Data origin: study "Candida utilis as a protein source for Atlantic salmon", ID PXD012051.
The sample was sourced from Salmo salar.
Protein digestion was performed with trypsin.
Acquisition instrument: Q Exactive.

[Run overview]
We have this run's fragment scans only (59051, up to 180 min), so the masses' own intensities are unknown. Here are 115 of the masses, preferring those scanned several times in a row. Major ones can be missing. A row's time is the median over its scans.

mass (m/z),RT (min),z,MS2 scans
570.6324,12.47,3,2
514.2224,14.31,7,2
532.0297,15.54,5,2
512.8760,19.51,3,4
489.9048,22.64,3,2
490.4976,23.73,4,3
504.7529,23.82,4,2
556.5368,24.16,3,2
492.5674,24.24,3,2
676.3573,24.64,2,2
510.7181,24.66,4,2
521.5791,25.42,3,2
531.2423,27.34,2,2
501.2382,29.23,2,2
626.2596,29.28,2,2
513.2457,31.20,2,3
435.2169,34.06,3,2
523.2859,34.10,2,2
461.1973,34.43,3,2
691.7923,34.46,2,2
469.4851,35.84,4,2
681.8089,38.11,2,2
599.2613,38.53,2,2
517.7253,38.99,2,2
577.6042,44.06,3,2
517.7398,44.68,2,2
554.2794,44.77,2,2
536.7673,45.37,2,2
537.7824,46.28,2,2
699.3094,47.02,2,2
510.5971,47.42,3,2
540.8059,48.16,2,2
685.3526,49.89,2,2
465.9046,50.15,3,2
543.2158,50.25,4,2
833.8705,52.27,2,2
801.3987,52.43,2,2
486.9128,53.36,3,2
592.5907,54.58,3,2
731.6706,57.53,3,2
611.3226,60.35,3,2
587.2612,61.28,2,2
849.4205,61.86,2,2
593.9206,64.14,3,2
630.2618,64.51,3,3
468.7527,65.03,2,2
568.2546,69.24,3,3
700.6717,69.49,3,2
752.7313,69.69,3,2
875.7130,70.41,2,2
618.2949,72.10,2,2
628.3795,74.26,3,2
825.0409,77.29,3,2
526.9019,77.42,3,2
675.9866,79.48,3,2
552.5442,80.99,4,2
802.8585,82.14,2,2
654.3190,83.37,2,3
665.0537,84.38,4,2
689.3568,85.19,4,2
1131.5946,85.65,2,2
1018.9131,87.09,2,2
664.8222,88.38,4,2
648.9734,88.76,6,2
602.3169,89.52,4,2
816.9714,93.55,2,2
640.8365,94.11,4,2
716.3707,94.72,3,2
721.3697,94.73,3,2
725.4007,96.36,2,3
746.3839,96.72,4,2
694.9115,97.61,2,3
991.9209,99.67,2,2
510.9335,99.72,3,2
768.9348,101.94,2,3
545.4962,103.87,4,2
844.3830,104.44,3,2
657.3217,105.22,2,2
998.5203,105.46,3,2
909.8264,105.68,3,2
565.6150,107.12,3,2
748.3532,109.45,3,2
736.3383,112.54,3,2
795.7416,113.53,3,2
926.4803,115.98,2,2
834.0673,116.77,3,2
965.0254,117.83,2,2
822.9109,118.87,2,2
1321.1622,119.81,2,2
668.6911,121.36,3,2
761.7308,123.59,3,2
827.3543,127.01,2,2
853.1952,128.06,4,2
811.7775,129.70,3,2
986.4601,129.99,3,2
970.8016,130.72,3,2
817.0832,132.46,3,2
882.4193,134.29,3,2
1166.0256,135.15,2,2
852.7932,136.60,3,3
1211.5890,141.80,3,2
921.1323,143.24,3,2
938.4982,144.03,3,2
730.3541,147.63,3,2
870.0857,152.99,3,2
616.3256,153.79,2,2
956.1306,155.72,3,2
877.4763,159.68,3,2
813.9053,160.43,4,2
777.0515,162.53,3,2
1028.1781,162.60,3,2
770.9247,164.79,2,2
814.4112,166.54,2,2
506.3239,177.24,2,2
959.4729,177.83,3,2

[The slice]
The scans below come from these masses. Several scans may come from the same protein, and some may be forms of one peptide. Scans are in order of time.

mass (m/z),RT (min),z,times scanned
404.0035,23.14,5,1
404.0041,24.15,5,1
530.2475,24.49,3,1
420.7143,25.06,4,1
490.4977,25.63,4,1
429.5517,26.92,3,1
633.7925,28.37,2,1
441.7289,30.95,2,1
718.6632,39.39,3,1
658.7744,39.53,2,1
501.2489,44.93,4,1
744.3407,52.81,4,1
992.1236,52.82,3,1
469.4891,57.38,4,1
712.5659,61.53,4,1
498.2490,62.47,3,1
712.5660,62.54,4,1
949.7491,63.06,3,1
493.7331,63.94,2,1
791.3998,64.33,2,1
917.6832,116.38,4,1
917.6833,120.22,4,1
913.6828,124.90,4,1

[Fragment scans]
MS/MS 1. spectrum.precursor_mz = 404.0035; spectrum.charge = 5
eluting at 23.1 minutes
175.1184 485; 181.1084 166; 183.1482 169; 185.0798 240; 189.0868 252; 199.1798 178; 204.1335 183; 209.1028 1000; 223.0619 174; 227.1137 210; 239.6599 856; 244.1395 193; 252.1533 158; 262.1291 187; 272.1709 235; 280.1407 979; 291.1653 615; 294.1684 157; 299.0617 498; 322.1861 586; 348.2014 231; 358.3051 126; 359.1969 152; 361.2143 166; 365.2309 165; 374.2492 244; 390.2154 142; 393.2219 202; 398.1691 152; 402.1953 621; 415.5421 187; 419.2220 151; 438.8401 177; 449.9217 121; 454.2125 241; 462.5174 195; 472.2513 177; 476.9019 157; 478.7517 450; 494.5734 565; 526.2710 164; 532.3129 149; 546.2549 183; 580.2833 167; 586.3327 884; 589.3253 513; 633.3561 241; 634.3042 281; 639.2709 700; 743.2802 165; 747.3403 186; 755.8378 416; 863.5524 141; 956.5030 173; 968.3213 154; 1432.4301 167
What each peak is: 204.1335 [y2 +GK]; 291.1653 [y3 +S]; 419.2220 [y4 +Q]; 532.3129 [y5 +L]; 633.3561 [y6 +T]; 526.2710 [y9^2+ +H[+57.0215]SH]; 634.3042 [y11^2+ +TD]; 755.8378 [y14^2+ +GGE]; 280.1407 [b3 +AAH]; 393.2219 [b4 +L]; 580.2833 [b11^2+]; 402.1953 [y4-17]; 747.3403 [y14-17^2+]; 262.1291 [b3-18]; 365.2309 [a4]; 322.1861 [int AHL]
Proposed sequence: AAHLLGGETDH[+57.0215]SHTLQSGK (45%); else AAHLLGGETDHSH[+57.0215]TLQSGK (30%); else anything else (25%)
Protein: Fetuin B (fetub, A0A1S3KK24), if the peptide is right

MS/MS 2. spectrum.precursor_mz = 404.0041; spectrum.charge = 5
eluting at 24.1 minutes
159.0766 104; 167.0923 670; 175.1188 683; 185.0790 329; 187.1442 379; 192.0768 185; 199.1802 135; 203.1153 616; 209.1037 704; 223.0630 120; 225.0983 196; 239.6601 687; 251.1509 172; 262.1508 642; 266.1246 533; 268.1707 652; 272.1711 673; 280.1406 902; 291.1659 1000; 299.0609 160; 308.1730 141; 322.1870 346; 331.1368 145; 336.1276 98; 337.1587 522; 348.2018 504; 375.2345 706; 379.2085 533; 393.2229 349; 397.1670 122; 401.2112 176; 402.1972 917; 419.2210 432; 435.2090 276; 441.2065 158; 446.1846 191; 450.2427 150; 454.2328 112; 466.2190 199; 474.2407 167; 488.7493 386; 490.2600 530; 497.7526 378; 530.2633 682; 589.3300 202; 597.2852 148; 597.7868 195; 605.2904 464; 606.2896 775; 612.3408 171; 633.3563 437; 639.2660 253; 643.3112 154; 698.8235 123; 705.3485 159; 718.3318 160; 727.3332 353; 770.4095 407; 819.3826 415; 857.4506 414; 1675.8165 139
What each peak is: 291.1659 [y3 +SGK]; 419.2210 [y4 +Q]; 633.3563 [y6 +TL]; 770.4095 [y7 +H]; 857.4506 [y8 +S]; 497.7526 [y9^2+ +H]; 698.8235 [y13^2+]; 466.2190 [y13^3+]; 727.3332 [y14^2+ +G]; 337.1587 [b3 +AAH[+57.0215]]; 450.2427 [b4 +L]; 454.2328 [b9^2+]; 401.2112 [y4-18]; 402.1972 [y4-17]; 308.1730 [y6-18^2+]; 488.7493 [y9-18^2+]; 597.2852 [y11-17^2+]; 718.3318 [y14-18^2+]; 379.2085 [int AH[+57.0215]L]; 597.7868 [y11-17^2+ M+1]
Proposed sequence: AAH[+57.0215]LLGGETDHSHTLQSGK (70%); else anything else (30%)
Protein: Fetuin B (fetub, A0A1S3KK24), if the peptide is right

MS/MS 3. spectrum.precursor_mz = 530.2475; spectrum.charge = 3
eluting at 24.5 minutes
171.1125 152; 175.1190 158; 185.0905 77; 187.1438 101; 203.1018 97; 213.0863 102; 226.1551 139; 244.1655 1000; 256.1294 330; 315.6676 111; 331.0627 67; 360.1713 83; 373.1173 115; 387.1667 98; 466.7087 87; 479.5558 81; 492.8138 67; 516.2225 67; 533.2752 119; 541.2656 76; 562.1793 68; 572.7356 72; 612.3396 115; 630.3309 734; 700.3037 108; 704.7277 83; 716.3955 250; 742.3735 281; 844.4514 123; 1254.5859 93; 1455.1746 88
What each peak is: 244.1655 [y2 +PK]; 533.2752 [y5 +SAM]; 630.3309 [y6 +P]; 315.6676 [y6^2+]; 171.1125 [b2 +VA]; 226.1551 [y2-18]; 387.1667 [y7-17^2+]; 572.7356 [y10-18^2+]; 185.0905 [int PS]; 213.0863 [int PD]; 256.1294 [int PSA]; 373.1173 [int C[+57.0215]PD]
Proposed sequence: VAKQC[+57.0215]PDC[+57.0215]PSAMPK (90%)
Protein: Fetuin B (fetub, A0A1S3KK24)

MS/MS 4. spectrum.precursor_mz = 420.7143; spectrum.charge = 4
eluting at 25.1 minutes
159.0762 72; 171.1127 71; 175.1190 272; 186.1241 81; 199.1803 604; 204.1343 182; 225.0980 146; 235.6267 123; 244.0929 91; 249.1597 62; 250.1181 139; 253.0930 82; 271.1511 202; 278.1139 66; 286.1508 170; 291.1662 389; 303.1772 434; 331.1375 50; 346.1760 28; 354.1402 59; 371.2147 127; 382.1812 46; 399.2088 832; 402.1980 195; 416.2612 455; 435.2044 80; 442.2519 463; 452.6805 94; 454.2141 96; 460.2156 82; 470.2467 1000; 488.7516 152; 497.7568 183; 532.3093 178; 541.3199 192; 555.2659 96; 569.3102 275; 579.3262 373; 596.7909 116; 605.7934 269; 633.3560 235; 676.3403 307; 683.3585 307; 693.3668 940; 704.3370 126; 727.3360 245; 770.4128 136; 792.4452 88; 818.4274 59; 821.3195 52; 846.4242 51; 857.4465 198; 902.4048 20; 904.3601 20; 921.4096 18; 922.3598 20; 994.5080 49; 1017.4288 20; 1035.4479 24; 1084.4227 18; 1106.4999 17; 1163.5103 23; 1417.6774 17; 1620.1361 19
What each peak is: 204.1343 [y2 +GK]; 291.1662 [y3 +S]; 532.3093 [y5 +LQ]; 633.3560 [y6 +T]; 770.4128 [y7 +H]; 857.4465 [y8 +S]; 994.5080 [y9 +H]; 497.7568 [y9^2+]; 555.2659 [y10^2+ +D]; 605.7934 [y11^2+ +T]; 727.3360 [y14^2+ +GGE]; 186.1241 [y2-18]; 402.1980 [y4-17]; 488.7516 [y9-18^2+]; 596.7909 [y11-18^2+]; 199.1803 [a2]; 244.0929 [int GGE]; 354.1402 [int TDH]
Proposed sequence: LLGGETDHSHTLQSGK (99%)
Protein: Fetuin B (fetub, A0A1S3KK24)

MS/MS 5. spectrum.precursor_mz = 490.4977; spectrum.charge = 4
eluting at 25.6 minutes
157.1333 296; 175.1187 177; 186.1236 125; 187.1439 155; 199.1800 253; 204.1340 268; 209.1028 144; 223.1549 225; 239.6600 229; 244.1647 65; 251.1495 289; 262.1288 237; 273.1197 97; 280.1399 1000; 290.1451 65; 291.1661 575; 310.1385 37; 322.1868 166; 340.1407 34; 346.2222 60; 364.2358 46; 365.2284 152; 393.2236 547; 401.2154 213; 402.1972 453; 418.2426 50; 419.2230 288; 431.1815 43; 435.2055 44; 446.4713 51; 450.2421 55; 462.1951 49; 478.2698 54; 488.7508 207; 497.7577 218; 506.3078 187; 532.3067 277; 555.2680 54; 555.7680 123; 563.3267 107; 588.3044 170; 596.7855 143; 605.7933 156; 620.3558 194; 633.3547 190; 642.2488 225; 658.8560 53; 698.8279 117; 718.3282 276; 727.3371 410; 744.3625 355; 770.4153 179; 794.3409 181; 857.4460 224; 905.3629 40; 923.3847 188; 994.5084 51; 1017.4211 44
Compared with scan 4, this peptide measures about 279.13 Da heavier. Shared peaks include scan 4's y6, y7, y8, y9, y9^2+, y10^2+, y11^2+ and y14^2+.
What each peak is: 204.1340 [y2 +GK]; 291.1661 [y3 +S]; 419.2230 [y4 +Q]; 532.3067 [y5 +L]; 633.3547 [y6 +T]; 770.4153 [y7 +H]; 857.4460 [y8 +S]; 994.5084 [y9 +H]; 497.7577 [y9^2+]; 555.2680 [y10^2+ +D]; 605.7933 [y11^2+ +T]; 698.8279 [y13^2+ +GE]; 727.3371 [y14^2+ +G]; 280.1399 [b3 +AAH]; 393.2236 [b4 +L]; 506.3078 [b5 +L]; 563.3267 [b6 +G]; 620.3558 [b7 +G]; 186.1236 [y2-18]; 401.2154 [y4-18]; 402.1972 [y4-17]; 488.7508 [y9-18^2+]; 596.7855 [y11-18^2+]; 718.3282 [y14-18^2+]; 262.1288 [b3-18]; 365.2284 [a4]; 209.1028 [int AH]; 223.1549 [int HL-28]; 251.1495 [int HL]; 273.1197 [int QSG]; 322.1868 [int AHL]; 364.2358 [int HLL]
Proposed sequence: AAHLLGGETDHSHTLQSGK (99%)
Protein: Fetuin B (fetub, A0A1S3KK24)

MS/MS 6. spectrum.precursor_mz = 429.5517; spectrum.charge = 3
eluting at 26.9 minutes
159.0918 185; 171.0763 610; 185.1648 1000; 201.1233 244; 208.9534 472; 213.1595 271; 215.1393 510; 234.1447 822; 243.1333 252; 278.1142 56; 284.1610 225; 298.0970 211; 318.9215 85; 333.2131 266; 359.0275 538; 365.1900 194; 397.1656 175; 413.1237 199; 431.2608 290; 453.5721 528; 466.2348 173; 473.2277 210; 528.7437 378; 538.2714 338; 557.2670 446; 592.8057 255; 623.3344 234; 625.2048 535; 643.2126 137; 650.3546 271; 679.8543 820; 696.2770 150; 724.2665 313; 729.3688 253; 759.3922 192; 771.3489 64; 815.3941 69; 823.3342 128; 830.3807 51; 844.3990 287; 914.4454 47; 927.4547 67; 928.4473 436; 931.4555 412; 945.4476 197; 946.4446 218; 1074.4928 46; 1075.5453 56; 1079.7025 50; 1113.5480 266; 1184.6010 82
What each peak is: 234.1447 [y2 +SK]; 333.2131 [y3 +V]; 729.3688 [y6 +C[+57.0215]HV]; 365.1900 [y6^2+]; 844.3990 [y7 +D]; 945.4476 [y8 +T]; 473.2277 [y8^2+]; 1074.4928 [y9 +E]; 213.1595 [b2 +VL]; 528.7437 [y9-18^2+]; 185.1648 [a2]; 397.1656 [int C[+57.0215]HV]; 413.1237 [int DC[+57.0215]H]; 946.4446 [y8 M+1]
Proposed sequence: VLETDC[+57.0215]HVVSK (99%)
Protein: Fetuin B (fetub, A0A1S3KK24)

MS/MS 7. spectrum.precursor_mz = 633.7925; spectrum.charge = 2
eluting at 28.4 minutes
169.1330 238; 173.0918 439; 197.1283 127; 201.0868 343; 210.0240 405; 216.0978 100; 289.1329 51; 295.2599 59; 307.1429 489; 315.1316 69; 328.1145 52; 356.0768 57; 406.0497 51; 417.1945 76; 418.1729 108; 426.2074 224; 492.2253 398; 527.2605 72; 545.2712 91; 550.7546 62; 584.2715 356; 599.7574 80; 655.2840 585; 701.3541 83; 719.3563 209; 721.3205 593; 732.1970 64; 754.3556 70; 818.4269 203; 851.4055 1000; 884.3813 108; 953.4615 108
What each peak is: 307.1429 [y2 +C[+57.0215]K]; 492.2253 [y4 +GQ]; 655.2840 [y5 +Y]; 754.3556 [y6 +V]; 851.4055 [y7 +P]; 426.2074 [y7^2+]; 201.0868 [b2 +AE]; 315.1316 [b3 +N]; 289.1329 [y2-18]; 417.1945 [y3-18]; 418.1729 [y3-17]; 173.0918 [a2]; 169.1330 [int PV-28]; 197.1283 [int PV]; 216.0978 [int NT]; 545.2712 [int PVYGQ]
Proposed sequence: AENTPVYGQC[+57.0215]K (99%)
Protein: Fetuin B (fetub, A0A1S3KK24)

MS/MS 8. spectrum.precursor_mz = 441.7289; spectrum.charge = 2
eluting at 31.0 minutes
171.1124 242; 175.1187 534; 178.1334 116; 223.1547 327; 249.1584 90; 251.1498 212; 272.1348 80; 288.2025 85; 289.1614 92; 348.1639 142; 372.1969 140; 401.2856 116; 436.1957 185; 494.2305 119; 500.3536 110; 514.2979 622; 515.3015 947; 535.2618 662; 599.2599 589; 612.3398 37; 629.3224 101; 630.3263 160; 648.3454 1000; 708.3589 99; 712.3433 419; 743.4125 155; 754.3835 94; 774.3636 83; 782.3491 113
What each peak is: 175.1187 [y1 +R]; 289.1614 [y2 +N]; 436.1957 [y3 +M[+15.9949]]; 599.2599 [y4 +Y]; 712.3433 [y5 +I]; 171.1124 [b2 +AV]; 272.1348 [y2-17]; 372.1969 [y3-64]; 535.2618 [y4-64]; 648.3454 [y5-64]; 348.1639 [y5-17^2+]
Proposed sequence: AVIYM[+15.9949]NR (99%)
Protein: Fetuin B (fetub, A0A1S3KK24)

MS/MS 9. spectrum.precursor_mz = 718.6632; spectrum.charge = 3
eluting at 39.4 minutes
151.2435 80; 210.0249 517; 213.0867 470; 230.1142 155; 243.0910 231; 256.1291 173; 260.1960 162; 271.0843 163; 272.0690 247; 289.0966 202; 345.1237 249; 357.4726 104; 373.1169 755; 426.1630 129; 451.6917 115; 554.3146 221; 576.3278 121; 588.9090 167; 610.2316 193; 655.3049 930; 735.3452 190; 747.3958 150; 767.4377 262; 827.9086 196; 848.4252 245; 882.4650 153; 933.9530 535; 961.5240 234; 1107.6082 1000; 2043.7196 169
What each peak is: 260.1960 [y2 +LK]; 767.4377 [y6]; 882.4650 [y7 +D]; 1107.6082 [y9 +PK]; 554.3146 [y9^2+]; 747.3958 [y13^2+]; 289.0966 [b2 +QC[+57.0215]]; 271.0843 [b2-18]; 272.0690 [b2-17]; 256.1291 [int PSA]; 345.1237 [int C[+57.0215]PS]; 373.1169 [int C[+57.0215]PD]
Proposed sequence: QC[+57.0215]PDC[+57.0215]PSAMPKDHQEILK (90%)
Protein: Fetuin B (fetub, A0A1S3KK24)

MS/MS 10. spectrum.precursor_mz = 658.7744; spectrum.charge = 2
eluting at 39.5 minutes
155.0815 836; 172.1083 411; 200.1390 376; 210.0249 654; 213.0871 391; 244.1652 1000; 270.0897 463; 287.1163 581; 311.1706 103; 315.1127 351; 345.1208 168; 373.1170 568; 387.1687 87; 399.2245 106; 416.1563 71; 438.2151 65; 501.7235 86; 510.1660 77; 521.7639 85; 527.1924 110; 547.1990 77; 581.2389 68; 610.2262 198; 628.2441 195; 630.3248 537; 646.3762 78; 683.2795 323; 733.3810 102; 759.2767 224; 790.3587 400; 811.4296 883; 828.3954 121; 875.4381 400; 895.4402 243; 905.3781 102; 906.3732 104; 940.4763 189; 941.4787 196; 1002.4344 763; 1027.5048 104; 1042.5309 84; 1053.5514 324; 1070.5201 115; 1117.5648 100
What each peak is: 244.1652 [y2 +PK]; 630.3248 [y6]; 790.3587 [y7 +C[+57.0215]]; 905.3781 [y8 +D]; 1002.4344 [y9 +P]; 501.7235 [y9^2+]; 155.0815 [b1 +[+26.0157]-Q]; 315.1127 [b2 +C[+57.0215]]; 527.1924 [b4 +PD]; 387.1687 [y7-17^2+]; 510.1660 [b4-17]; 287.1163 [a2]; 345.1208 [int C[+57.0215]PS]; 373.1170 [int C[+57.0215]PD]; 628.2441 [int PDC[+57.0215]PSA]; 906.3732 [y8 M+1]
Proposed sequence: [+26.0157]-QC[+57.0215]PDC[+57.0215]PSAMPK (90%)
Protein: Fetuin B (fetub, A0A1S3KK24)

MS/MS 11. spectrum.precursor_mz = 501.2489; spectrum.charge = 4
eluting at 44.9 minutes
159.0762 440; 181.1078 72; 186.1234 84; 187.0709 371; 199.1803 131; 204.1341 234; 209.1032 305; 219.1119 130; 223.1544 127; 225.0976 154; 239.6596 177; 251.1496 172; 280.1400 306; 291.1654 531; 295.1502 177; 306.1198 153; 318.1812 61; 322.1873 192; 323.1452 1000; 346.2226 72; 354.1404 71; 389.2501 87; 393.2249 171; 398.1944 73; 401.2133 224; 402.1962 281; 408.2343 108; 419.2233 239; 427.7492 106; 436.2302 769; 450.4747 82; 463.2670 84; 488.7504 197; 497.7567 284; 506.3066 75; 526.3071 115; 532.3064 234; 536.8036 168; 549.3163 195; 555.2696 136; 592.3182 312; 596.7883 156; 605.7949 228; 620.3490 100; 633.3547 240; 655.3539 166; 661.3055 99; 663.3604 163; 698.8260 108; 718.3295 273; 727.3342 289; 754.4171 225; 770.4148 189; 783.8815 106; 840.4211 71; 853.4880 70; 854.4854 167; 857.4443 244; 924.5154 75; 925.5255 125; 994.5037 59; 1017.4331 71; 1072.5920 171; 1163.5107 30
Against scan 5, the neutral mass is about 43.00 Da heavier. Recurring here: scan 5's y7, y8, y9, y9^2+, y10^2+, y11^2+, y13^2+ and y14^2+. Shifted by that mass: that scan's b3 to 323.1452, b4 to 436.2302, b5 to 549.3163, b7 to 663.3604.
What each peak is: 204.1341 [y2 +GK]; 291.1654 [y3 +S]; 419.2233 [y4 +Q]; 532.3064 [y5 +L]; 633.3547 [y6 +T]; 770.4148 [y7 +H]; 857.4443 [y8 +S]; 994.5037 [y9 +H]; 497.7567 [y9^2+]; 555.2696 [y10^2+ +D]; 605.7949 [y11^2+ +T]; 698.8260 [y13^2+ +GE]; 727.3342 [y14^2+ +G]; 783.8815 [y15^2+ +L]; 840.4211 [y16^2+ +L]; 323.1452 [b3 +[+43.0058]-AAH]; 436.2302 [b4 +L]; 549.3163 [b5 +L]; 663.3604 [b7 +GG]; 186.1234 [y2-18]; 401.2133 [y4-18]; 402.1962 [y4-17]; 488.7504 [y9-18^2+]; 596.7883 [y11-18^2+]; 661.3055 [y12-18^2+]; 718.3295 [y14-18^2+]; 295.1502 [a3]; 408.2343 [a4]; 159.0762 [int GE-28]; 181.1078 [int AH-28]; 187.0709 [int GE]; 209.1032 [int AH]; 223.1544 [int HL-28]; 225.0976 [int HS]; 251.1496 [int HL]; 322.1873 [int AHL]; 354.1404 [int TDH]
Proposed sequence: [+43.0058]-AAHLLGGETDHSHTLQSGK (85%); else anything else (15%)
Protein: Fetuin B (fetub, A0A1S3KK24)

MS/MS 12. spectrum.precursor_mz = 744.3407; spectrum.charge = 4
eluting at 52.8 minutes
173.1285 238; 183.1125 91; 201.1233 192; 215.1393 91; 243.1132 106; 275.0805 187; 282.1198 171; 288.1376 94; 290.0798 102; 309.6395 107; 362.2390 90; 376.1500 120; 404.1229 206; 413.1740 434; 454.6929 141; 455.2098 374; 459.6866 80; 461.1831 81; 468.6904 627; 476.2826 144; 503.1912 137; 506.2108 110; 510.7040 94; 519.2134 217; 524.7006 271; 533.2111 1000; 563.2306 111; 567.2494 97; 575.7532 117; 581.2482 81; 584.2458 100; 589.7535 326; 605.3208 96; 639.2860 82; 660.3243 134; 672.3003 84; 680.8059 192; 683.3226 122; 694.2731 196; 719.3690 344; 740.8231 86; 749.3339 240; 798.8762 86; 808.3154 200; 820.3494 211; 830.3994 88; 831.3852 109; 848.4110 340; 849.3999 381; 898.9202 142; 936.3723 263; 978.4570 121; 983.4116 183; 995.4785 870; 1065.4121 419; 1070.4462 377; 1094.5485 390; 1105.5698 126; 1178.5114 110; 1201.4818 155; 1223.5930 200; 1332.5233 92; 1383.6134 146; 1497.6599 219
What each peak is: 362.2390 [y3 +SKK]; 476.2826 [y4 +N]; 605.3208 [y5 +E]; 719.3690 [y6 +N]; 848.4110 [y7 +E]; 995.4785 [y8 +F]; 1094.5485 [y9 +V]; 1223.5930 [y10 +E]; 1383.6134 [y11 +C[+57.0215]]; 1497.6599 [y12 +N]; 749.3339 [y12^2+]; 798.8762 [y13^2+ +V]; 849.3999 [y14^2+ +T]; 898.9202 [y15^2+ +V]; 282.1198 [b3 +GSH]; 506.2108 [b5 +SH]; 563.2306 [b6 +G]; 694.2731 [b7 +M]; 376.1500 [b8^2+ +G]; 808.3154 [b9 +G]; 936.3723 [b10 +Q]; 468.6904 [b10^2+]; 1065.4121 [b11 +E]; 533.2111 [b11^2+]; 1178.5114 [b12 +I]; 589.7535 [b12^2+]; 639.2860 [b13^2+ +V]; 830.3994 [y7-18]; 831.3852 [y7-17]; 978.4570 [y8-17]; 740.8231 [y12-17^2+]; 459.6866 [b10-18^2+]; 524.7006 [b11-17^2+]; 680.8059 [b14-18^2+]; 173.1285 [int VT-28]; 183.1125 [int VT-18]; 201.1233 [int VT]; 275.0805 [int NC[+57.0215]]; 290.0798 [int C[+57.0215]E]; 404.1229 [int NC[+57.0215]E]; 503.1912 [int VNC[+57.0215]E]
Proposed sequence: GSHSHGMGGQEIVTVNC[+57.0215]EVFENENSKK (99%)
Protein: Fetuin B (fetub, A0A1S3KK24)

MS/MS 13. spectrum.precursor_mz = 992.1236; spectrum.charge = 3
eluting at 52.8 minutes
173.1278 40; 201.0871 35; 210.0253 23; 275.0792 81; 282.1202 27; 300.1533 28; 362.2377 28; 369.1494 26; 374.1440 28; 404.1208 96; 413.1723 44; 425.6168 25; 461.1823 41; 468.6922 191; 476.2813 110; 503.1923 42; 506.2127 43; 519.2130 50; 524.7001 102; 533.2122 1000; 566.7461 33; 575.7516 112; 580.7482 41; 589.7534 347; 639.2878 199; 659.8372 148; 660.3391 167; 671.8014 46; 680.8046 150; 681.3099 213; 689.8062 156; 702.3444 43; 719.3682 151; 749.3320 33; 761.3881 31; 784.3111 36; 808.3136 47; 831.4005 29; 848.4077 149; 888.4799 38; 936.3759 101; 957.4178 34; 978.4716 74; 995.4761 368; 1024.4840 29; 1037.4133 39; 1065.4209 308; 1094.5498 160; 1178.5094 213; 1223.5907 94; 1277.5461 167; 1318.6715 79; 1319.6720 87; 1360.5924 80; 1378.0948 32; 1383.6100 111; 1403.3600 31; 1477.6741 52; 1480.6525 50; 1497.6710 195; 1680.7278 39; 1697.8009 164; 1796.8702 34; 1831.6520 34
The same neutral mass as scan 12, in a different charge state and at about the same time. Recurring here: scan 12's y6, y7, y8, y9, y10, y11, y12 and y12^2+.
What each peak is: 362.2377 [y3 +SKK]; 476.2813 [y4 +N]; 719.3682 [y6 +NE]; 848.4077 [y7 +E]; 995.4761 [y8 +F]; 1094.5498 [y9 +V]; 1223.5907 [y10 +E]; 1383.6100 [y11 +C[+57.0215]]; 1497.6710 [y12 +N]; 749.3320 [y12^2+]; 1697.8009 [y14 +TV]; 1796.8702 [y15 +V]; 282.1202 [b3 +GSH]; 369.1494 [b4 +S]; 506.2127 [b5 +H]; 808.3136 [b9]; 936.3759 [b10 +Q]; 468.6922 [b10^2+]; 1065.4209 [b11 +E]; 533.2122 [b11^2+]; 1178.5094 [b12 +I]; 589.7534 [b12^2+]; 1277.5461 [b13 +V]; 639.2878 [b13^2+]; 689.8062 [b14^2+ +T]; 1477.6741 [b15 +V]; 702.3444 [y6-17]; 831.4005 [y7-17]; 978.4716 [y8-17]; 1480.6525 [y12-17]; 1680.7278 [y14-17]; 524.7001 [b11-17^2+]; 580.7482 [b12-18^2+]; 1360.5924 [b14-18]; 680.8046 [b14-18^2+]; 681.3099 [b14-17^2+]; 275.0792 [int NC[+57.0215]]; 404.1208 [int NC[+57.0215]E]; 503.1923 [int VNC[+57.0215]E]
Proposed sequence: GSHSHGMGGQEIVTVNC[+57.0215]EVFENENSKK (99%)
Protein: Fetuin B (fetub, A0A1S3KK24)

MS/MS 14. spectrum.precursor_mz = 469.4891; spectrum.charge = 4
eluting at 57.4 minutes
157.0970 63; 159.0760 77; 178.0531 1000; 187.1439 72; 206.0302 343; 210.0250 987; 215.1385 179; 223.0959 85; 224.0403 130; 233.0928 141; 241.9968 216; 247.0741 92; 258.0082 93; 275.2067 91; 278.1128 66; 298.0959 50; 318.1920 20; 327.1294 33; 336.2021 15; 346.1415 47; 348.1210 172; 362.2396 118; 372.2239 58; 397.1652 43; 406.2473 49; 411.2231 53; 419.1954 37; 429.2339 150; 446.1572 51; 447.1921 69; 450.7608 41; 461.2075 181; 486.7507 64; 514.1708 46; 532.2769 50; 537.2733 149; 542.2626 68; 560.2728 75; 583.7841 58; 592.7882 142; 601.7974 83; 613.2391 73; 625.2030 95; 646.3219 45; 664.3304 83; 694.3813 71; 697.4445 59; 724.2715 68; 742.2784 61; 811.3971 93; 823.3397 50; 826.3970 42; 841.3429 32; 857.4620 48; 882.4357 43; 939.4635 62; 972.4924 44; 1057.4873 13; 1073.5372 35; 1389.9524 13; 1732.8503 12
What each peak is: 275.2067 [y2 +KK]; 362.2396 [y3 +S]; 697.4445 [y6 +HVV]; 857.4620 [y7 +C[+57.0215]]; 429.2339 [y7^2+]; 972.4924 [y8 +D]; 486.7507 [y8^2+]; 1073.5372 [y9 +T]; 537.2733 [y9^2+]; 601.7974 [y10^2+ +E]; 215.1385 [b2 +LT]; 461.2075 [b4 +MD]; 560.2728 [b5 +V]; 592.7882 [y10-18^2+]; 542.2626 [b5-18]; 187.1439 [a2]; 532.2769 [a5]; 336.2021 [int HVV]; 346.1415 [int MDV]; 348.1210 [int TMD]; 397.1652 [int C[+57.0215]HV]; 447.1921 [int TMDV]; 514.1708 [int TDC[+57.0215]H]
Proposed sequence: LTMDVLETDC[+57.0215]HVVSKK (99%)
Protein: Fetuin B (fetub, A0A1S3KK24)

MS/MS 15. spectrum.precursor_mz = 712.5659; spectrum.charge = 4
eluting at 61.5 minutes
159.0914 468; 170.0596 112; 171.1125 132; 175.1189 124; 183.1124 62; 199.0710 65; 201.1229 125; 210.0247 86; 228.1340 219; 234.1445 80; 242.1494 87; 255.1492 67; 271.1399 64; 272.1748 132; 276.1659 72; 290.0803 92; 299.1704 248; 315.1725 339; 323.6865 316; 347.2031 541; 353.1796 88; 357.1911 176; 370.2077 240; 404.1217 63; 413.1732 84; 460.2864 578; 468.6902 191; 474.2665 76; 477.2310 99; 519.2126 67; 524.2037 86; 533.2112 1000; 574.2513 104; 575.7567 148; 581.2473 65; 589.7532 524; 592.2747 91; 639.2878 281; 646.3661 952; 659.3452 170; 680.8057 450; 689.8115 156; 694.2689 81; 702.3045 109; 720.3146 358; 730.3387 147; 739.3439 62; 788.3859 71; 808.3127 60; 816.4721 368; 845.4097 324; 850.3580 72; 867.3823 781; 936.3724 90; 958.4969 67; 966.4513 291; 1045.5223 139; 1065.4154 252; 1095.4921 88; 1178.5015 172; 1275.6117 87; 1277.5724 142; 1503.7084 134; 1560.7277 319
What each peak is: 234.1445 [y2 +SK]; 477.2310 [y4 +EN]; 720.3146 [y6 +EN]; 867.3823 [y7 +F]; 966.4513 [y8 +V]; 1095.4921 [y9 +E]; 694.2689 [b7]; 808.3127 [b9 +GG]; 936.3724 [b10 +Q]; 468.6902 [b10^2+]; 1065.4154 [b11 +E]; 533.2112 [b11^2+]; 1178.5015 [b12 +I]; 589.7532 [b12^2+]; 1277.5724 [b13 +V]; 639.2878 [b13^2+]; 689.8115 [b14^2+ +T]; 739.3439 [b15^2+ +V]; 574.2513 [y5-17]; 702.3045 [y6-18]; 850.3580 [y7-17]; 524.2037 [b11-18^2+]; 680.8057 [b14-18^2+]; 730.3387 [b15-18^2+]; 183.1124 [int VT-18]; 201.1229 [int VT]; 290.0803 [int C[+57.0215]E]; 404.1217 [int NC[+57.0215]E]
Proposed sequence: GSHSHGMGGQEIVTVNC[+57.0215]EVFENENSK via the M+1 peak (70%); else GSHSHGMGGQEIVTVN[+0.9840]C[+57.0215]EVFENENSK (15%)
Protein: Fetuin B (fetub, A0A1S3KK24)

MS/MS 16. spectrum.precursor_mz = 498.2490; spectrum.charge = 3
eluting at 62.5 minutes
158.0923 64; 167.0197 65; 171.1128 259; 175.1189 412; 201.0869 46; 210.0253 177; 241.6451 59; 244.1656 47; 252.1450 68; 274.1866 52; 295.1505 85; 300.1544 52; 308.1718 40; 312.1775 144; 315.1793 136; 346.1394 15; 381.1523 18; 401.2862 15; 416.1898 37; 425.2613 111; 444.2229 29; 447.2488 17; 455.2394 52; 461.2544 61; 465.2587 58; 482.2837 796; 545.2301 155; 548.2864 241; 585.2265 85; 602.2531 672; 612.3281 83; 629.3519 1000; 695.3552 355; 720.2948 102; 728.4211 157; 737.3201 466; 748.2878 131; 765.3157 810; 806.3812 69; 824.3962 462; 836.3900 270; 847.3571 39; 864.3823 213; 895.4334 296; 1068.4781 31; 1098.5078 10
What each peak is: 175.1189 [y1 +R]; 312.1775 [y2 +H]; 425.2613 [y3 +L]; 482.2837 [y4 +G]; 241.6451 [y4^2+]; 629.3519 [y5 +F]; 315.1793 [y5^2+]; 728.4211 [y6 +V]; 416.1898 [b3 +[+43.0058]-DRT]; 545.2301 [b4 +E]; 602.2531 [b5 +G]; 765.3157 [b6 +Y]; 864.3823 [b7 +V]; 1068.4781 [b9 +FG]; 158.0923 [y1-17]; 295.1505 [y2-17]; 465.2587 [y4-17]; 612.3281 [y5-17]; 585.2265 [b5-17]; 748.2878 [b6-17]; 847.3571 [b7-17]; 737.3201 [a6]; 836.3900 [a7]; 171.1128 [int GL]; 308.1718 [int GLH]; 444.2229 [int RTEG]; 455.2394 [int FGLH]
Proposed sequence: [+43.0058]-DRTEGYVFGLHR (80%); else anything else (20%)
Protein: Fetuin B (fetub, A0A1S3KK24), if the peptide is right

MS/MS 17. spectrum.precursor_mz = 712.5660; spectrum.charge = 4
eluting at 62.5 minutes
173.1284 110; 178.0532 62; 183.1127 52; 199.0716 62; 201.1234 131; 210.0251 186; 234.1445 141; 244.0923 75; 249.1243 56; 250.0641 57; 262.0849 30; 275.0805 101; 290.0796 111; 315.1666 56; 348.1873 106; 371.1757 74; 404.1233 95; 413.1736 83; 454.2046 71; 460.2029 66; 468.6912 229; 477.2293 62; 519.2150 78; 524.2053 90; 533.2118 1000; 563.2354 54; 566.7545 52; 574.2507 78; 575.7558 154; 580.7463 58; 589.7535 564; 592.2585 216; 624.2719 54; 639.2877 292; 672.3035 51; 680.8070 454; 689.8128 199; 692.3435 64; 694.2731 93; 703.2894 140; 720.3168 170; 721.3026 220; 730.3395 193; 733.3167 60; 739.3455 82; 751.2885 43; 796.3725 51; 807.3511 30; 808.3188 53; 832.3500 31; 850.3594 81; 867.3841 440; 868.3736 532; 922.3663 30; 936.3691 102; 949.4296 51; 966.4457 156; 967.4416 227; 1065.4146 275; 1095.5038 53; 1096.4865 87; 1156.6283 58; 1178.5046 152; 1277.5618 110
Compared with scan 12, the neutral mass is about 127.10 Da lighter. Shared peaks include that scan's b9, b10, b10^2+, b11, b11^2+, b12, b12^2+ and b13^2+. Shifted by that mass: scan 12's y6 to 592.2585 (y5 here), y7 to 721.3026 (y6 here), y8 to 868.3736 (y7 here), y9 to 967.4416 (y8 here), y10 to 1096.4865 (y9 here).
What each peak is: 234.1445 [y2 +SK]; 348.1873 [y3 +N]; 477.2293 [y4 +E]; 592.2585 [y5 +N[+0.9840]]; 721.3026 [y6 +E]; 868.3736 [y7 +F]; 967.4416 [y8 +V]; 1096.4865 [y9 +E]; 563.2354 [b6]; 694.2731 [b7 +M]; 751.2885 [b8 +G]; 808.3188 [b9 +G]; 936.3691 [b10 +Q]; 468.6912 [b10^2+]; 1065.4146 [b11 +E]; 533.2118 [b11^2+]; 1178.5046 [b12 +I]; 589.7535 [b12^2+]; 1277.5618 [b13 +V]; 639.2877 [b13^2+]; 689.8128 [b14^2+ +T]; 460.2029 [b14^3+]; 739.3455 [b15^2+ +V]; 796.3725 [b16^2+ +N]; 574.2507 [y5-18]; 703.2894 [y6-18]; 850.3594 [y7-18]; 949.4296 [y8-18]; 524.2053 [b11-18^2+]; 580.7463 [b12-18^2+]; 680.8070 [b14-18^2+]; 730.3395 [b15-18^2+]; 867.3841 [b17-18^2+]; 173.1284 [int VT-28]; 183.1127 [int VT-18]; 201.1234 [int VT]; 244.0923 [int EN]; 262.0849 [int C[+57.0215]E-28]; 275.0805 [int NC[+57.0215]]; 290.0796 [int C[+57.0215]E]; 315.1666 [int TVN]; 404.1233 [int NC[+57.0215]E]
Proposed sequence: GSHSHGMGGQEIVTVNC[+57.0215]EVFEN[+0.9840]ENSK (90%); else GSHSHGMGGQEIVTVNC[+57.0215]EVFENENSK via the M+1 peak (5%)
Protein: Fetuin B (fetub, A0A1S3KK24)

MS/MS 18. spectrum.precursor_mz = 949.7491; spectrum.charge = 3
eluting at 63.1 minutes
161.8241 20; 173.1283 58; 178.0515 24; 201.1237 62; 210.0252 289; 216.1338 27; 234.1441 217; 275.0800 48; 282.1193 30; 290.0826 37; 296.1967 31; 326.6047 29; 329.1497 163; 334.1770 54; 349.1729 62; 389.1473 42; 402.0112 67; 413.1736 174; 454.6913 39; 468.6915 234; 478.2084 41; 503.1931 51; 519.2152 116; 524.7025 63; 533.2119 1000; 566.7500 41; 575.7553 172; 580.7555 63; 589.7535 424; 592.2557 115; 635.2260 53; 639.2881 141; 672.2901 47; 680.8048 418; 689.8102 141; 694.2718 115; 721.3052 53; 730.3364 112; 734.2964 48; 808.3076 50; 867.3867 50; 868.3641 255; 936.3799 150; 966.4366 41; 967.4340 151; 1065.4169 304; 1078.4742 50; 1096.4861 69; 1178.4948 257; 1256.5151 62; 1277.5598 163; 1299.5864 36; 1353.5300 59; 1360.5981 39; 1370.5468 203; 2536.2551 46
The same neutral mass as scan 17, in a different charge state. A modification may sit on another residue here, which would move the fragments between the two sites. Shared peaks include that scan's b13^2+, b14^2+, y2, y5, y6, y7, y8 and y9.
What each peak is: 234.1441 [y2 +SK]; 349.1729 [y3 +N[+0.9840]]; 478.2084 [y4 +E]; 592.2557 [y5 +N]; 721.3052 [y6 +E]; 868.3641 [y7 +F]; 967.4340 [y8 +V]; 1096.4861 [y9 +E]; 1256.5151 [y10 +C[+57.0215]]; 1370.5468 [y11 +N]; 282.1193 [b3 +GSH]; 694.2718 [b7]; 808.3076 [b9 +GG]; 936.3799 [b10 +Q]; 468.6915 [b10^2+]; 1065.4169 [b11 +E]; 533.2119 [b11^2+]; 1178.4948 [b12 +I]; 589.7535 [b12^2+]; 1277.5598 [b13 +V]; 639.2881 [b13^2+]; 689.8102 [b14^2+ +T]; 216.1338 [y2-18]; 1078.4742 [y9-18]; 1353.5300 [y11-17]; 524.7025 [b11-17^2+]; 580.7555 [b12-18^2+]; 1360.5981 [b14-18]; 680.8048 [b14-18^2+]; 730.3364 [b15-18^2+]; 867.3867 [b17-18^2+]; 173.1283 [int VT-28]; 201.1237 [int VT]; 275.0800 [int NC[+57.0215]]; 290.0826 [int C[+57.0215]E]; 389.1473 [int C[+57.0215]EV]; 503.1931 [int VNC[+57.0215]E]
Proposed sequence: GSHSHGMGGQEIVTVNC[+57.0215]EVFENEN[+0.9840]SK (99%)
Protein: Fetuin B (fetub, A0A1S3KK24)

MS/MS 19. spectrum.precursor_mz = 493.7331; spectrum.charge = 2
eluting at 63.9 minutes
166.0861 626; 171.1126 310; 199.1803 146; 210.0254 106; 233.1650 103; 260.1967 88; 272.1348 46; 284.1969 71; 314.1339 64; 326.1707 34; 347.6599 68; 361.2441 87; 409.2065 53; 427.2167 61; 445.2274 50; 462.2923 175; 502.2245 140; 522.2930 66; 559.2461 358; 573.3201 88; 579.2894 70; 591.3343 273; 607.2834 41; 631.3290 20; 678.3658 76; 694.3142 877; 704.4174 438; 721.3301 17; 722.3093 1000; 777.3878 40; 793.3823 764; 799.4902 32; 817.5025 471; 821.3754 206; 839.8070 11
What each peak is: 166.0861 [y1 +F]; 272.1348 [b2 +DR]; 502.2245 [b4 +TE]; 559.2461 [b5 +G]; 722.3093 [b6 +Y]; 821.3754 [b7 +V]; 427.2167 [y7-18^2+]; 694.3142 [a6]; 793.3823 [a7]
Proposed sequence: DRTEGYVF (98%)
Protein: Fetuin B (fetub, A0A1S3KK24)

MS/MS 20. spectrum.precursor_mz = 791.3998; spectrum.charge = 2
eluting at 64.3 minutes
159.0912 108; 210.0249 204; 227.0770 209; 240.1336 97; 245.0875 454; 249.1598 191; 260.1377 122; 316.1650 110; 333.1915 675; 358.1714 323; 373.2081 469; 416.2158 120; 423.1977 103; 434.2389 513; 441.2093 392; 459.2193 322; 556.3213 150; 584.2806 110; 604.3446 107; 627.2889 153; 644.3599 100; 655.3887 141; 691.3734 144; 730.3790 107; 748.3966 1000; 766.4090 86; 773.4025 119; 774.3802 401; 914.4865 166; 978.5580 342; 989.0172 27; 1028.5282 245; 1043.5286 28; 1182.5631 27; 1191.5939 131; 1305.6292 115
What each peak is: 556.3213 [y6]; 655.3887 [y7 +V]; 914.4865 [y9 +C[+57.0215]V]; 1028.5282 [y10 +N]; 1191.5939 [y11 +Y]; 1305.6292 [y12 +N]; 1182.5631 [b9]; 249.1598 [a2]
Proposed sequence: LYNYNC[+57.0215]VVRPAAAA (90%)
Protein: Fetuin B (fetub, A0A1S3KK24)

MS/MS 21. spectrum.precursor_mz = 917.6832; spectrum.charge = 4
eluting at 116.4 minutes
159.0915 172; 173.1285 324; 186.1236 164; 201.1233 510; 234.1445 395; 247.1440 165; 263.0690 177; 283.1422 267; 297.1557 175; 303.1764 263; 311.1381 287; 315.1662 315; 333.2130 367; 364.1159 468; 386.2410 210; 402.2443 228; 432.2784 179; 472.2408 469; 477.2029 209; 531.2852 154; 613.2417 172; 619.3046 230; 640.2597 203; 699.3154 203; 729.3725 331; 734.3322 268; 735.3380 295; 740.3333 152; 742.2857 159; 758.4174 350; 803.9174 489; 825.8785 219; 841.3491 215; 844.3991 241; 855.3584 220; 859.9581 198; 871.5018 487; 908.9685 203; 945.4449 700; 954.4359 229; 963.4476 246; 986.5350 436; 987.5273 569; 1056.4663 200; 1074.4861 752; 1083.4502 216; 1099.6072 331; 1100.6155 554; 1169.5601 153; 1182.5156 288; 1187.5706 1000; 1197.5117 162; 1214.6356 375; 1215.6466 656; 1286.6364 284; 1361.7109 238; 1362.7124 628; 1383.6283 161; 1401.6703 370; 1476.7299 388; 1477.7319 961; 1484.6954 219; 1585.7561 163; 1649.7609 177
Relative to scan 6, the neutral mass is about 2381.07 Da heavier. The peaks in common include scan 6's y2, y3, y6, y7, y8 and y9.
What each peak is: 234.1445 [y2 +SK]; 333.2130 [y3 +V]; 432.2784 [y4 +V]; 729.3725 [y6 +C[+57.0215]H]; 844.3991 [y7 +D]; 945.4449 [y8 +T]; 1074.4861 [y9 +E]; 1187.5706 [y10 +L]; 1286.6364 [y11 +V]; 1401.6703 [y12 +D]; 1649.7609 [y14 +TM[+15.9949]]; 963.4476 [y16^2+ +YL]; 201.1233 [b2 +LS]; 315.1662 [b3 +N]; 699.3154 [b13^2+]; 1056.4663 [y9-18]; 1169.5601 [y10-18]; 1484.6954 [y13-64]; 1585.7561 [y14-64]; 954.4359 [y16-18^2+]; 297.1557 [b3-18]; 740.3333 [b14-17^2+]; 173.1285 [a2]; 364.1159 [int TM[+15.9949]D]; 477.2029 [int LTM[+15.9949]D]
Proposed sequence: LSNVNQMEHGETGVVFYLTM[+15.9949]DVLETDC[+57.0215]HVVSK (90%)
Protein: Fetuin B (fetub, A0A1S3KK24)
Likely interfering peptide: DLKDFDLDINLEVAGR, 2+, precursor 916.97. Ions: 303.1764 [y3]; 402.2443 [y4]; 472.2408 [b4]; 531.2852 [y5]; 619.3046 [b5]; 734.3322 [b6]; 758.4174 [y7]; 871.5018 [y8]; 1099.6072 [y10]; 1214.6356 [y11]; 1361.7109 [y12]; 1476.7299 [y13]

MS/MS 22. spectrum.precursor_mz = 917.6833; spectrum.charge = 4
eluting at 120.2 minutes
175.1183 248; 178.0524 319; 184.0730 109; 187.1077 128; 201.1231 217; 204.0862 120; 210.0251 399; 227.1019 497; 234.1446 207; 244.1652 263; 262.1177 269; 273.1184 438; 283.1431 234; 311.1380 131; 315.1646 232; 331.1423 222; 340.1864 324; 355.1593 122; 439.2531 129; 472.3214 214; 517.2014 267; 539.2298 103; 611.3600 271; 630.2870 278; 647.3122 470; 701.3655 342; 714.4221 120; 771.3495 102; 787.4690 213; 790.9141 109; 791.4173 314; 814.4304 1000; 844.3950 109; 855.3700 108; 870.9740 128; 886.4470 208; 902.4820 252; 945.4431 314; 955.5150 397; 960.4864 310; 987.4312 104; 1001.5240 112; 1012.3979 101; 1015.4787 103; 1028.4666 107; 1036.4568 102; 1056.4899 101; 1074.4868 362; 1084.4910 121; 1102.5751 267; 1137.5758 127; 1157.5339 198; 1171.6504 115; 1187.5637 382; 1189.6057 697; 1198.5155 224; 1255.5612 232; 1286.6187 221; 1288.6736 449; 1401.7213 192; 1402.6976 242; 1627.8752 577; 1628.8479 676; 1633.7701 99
Same precursor as scan 21, but 4 min later. A modification may sit on another residue here, which would move the fragments between the two sites. Recurring here: that scan's b2, b3, y2, y7, y8, y9, y10 and y11.
What each peak is: 234.1446 [y2 +SK]; 844.3950 [y7]; 945.4431 [y8 +T]; 1074.4868 [y9 +E]; 1187.5637 [y10 +L]; 1286.6187 [y11 +V]; 1633.7701 [y14 +TMD]; 201.1231 [b2 +LS]; 315.1646 [b3 +N]; 1056.4899 [y9-18]
Proposed sequence: LSNVNQM[+15.9949]EHGETGVVFYLTMDVLETDC[+57.0215]HVVSK (65%); else LSNVNQMEHGETGVVFYLTM[+15.9949]DVLETDC[+57.0215]HVVSK (25%)
Protein: Fetuin B (fetub, A0A1S3KK24)

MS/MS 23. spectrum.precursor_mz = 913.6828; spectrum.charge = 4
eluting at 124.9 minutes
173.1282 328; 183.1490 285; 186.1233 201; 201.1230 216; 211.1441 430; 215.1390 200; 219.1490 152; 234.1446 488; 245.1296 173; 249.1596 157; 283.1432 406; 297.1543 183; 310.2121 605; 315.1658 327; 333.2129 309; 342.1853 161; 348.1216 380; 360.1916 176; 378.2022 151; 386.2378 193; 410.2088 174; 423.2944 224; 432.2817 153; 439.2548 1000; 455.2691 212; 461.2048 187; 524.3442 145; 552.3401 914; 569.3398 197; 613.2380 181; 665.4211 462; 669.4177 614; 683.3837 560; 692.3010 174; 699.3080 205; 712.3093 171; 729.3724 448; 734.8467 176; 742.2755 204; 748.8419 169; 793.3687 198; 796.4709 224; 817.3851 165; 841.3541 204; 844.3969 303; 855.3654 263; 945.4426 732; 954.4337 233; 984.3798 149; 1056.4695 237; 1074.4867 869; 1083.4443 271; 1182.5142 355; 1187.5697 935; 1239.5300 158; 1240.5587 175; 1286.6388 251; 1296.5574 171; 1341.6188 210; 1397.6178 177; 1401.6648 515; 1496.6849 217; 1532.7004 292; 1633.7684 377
Compared with scan 21, this peptide measures about 16.00 Da lighter. Recurring here: scan 21's y4, y6, y7, y8, y9, y10, y11 and y12.
What each peak is: 234.1446 [y2 +SK]; 333.2129 [y3 +V]; 432.2817 [y4 +V]; 569.3398 [y5 +H]; 729.3724 [y6 +C[+57.0215]]; 844.3969 [y7 +D]; 945.4426 [y8 +T]; 1074.4867 [y9 +E]; 1187.5697 [y10 +L]; 1286.6388 [y11 +V]; 1401.6648 [y12 +D]; 1532.7004 [y13 +M]; 817.3851 [y14^2+ +T]; 201.1230 [b2 +LS]; 315.1658 [b3 +N]; 1239.5300 [b11]; 1397.6178 [b13 +TG]; 699.3080 [b13^2+]; 1496.6849 [b14 +V]; 748.8419 [b14^2+]; 1056.4695 [y9-18]; 297.1543 [b3-18]; 173.1282 [a2]; 215.1390 [int LT]; 348.1216 [int TMD]; 360.1916 [int YLT-18]; 378.2022 [int YLT]; 410.2088 [int VFY]; 461.2048 [int LTMD]
Proposed sequence: LSNVNQMEHGETGVVFYLTMDVLETDC[+57.0215]HVVSK (99%)
Protein: Fetuin B (fetub, A0A1S3KK24)

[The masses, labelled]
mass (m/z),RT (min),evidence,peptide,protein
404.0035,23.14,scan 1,AAHLLGGETDH[+57.0215]SHTLQSGK (only a guess),"fetub, if the peptide is right"
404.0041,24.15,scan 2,AAH[+57.0215]LLGGETDHSHTLQSGK (uncertain),"fetub, if the peptide is right"
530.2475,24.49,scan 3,VAKQC[+57.0215]PDC[+57.0215]PSAMPK,fetub
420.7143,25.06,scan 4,LLGGETDHSHTLQSGK,fetub
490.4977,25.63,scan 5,AAHLLGGETDHSHTLQSGK,fetub
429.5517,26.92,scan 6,VLETDC[+57.0215]HVVSK,fetub
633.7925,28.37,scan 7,AENTPVYGQC[+57.0215]K,fetub
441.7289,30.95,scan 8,AVIYM[+15.9949]NR,fetub
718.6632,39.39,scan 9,QC[+57.0215]PDC[+57.0215]PSAMPKDHQEILK,fetub
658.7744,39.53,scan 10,[+26.0157]-QC[+57.0215]PDC[+57.0215]PSAMPK,fetub
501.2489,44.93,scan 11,[+43.0058]-AAHLLGGETDHSHTLQSGK,fetub
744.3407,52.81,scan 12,GSHSHGMGGQEIVTVNC[+57.0215]EVFENENSKK,fetub
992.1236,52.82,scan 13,GSHSHGMGGQEIVTVNC[+57.0215]EVFENENSKK,fetub
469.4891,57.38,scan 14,LTMDVLETDC[+57.0215]HVVSKK,fetub
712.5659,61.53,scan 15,GSHSHGMGGQEIVTVNC[+57.0215]EVFENENSK via the M+1 peak (uncertain),fetub
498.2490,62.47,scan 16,[+43.0058]-DRTEGYVFGLHR (uncertain),"fetub, if the peptide is right"
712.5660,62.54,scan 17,GSHSHGMGGQEIVTVNC[+57.0215]EVFEN[+0.9840]ENSK,fetub
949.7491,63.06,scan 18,GSHSHGMGGQEIVTVNC[+57.0215]EVFENEN[+0.9840]SK,fetub
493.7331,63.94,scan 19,DRTEGYVF,fetub
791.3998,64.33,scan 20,LYNYNC[+57.0215]VVRPAAAA,fetub
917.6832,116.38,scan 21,LSNVNQMEHGETGVVFYLTM[+15.9949]DVLETDC[+57.0215]HVVSK,fetub
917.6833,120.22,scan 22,LSNVNQM[+15.9949]EHGETGVVFYLTMDVLETDC[+57.0215]HVVSK (site uncertain),fetub
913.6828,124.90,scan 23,LSNVNQMEHGETGVVFYLTMDVLETDC[+57.0215]HVVSK,fetub

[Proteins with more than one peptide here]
- Scans 3, 4, 5, 6, 7, 8, 9, 10, 11, 12, 13, 14, 15, 17, 18, 19, 20, 21, 22 and 23: 14 peptides of Fetuin B (fetub, A0A1S3KK24). These scans cover residues 48-55, 60-92, 102-119, 126-139, 141-161, 236-262 and 265-283 of its 515 residues. Scans 1, 2 and 16 may belong here too.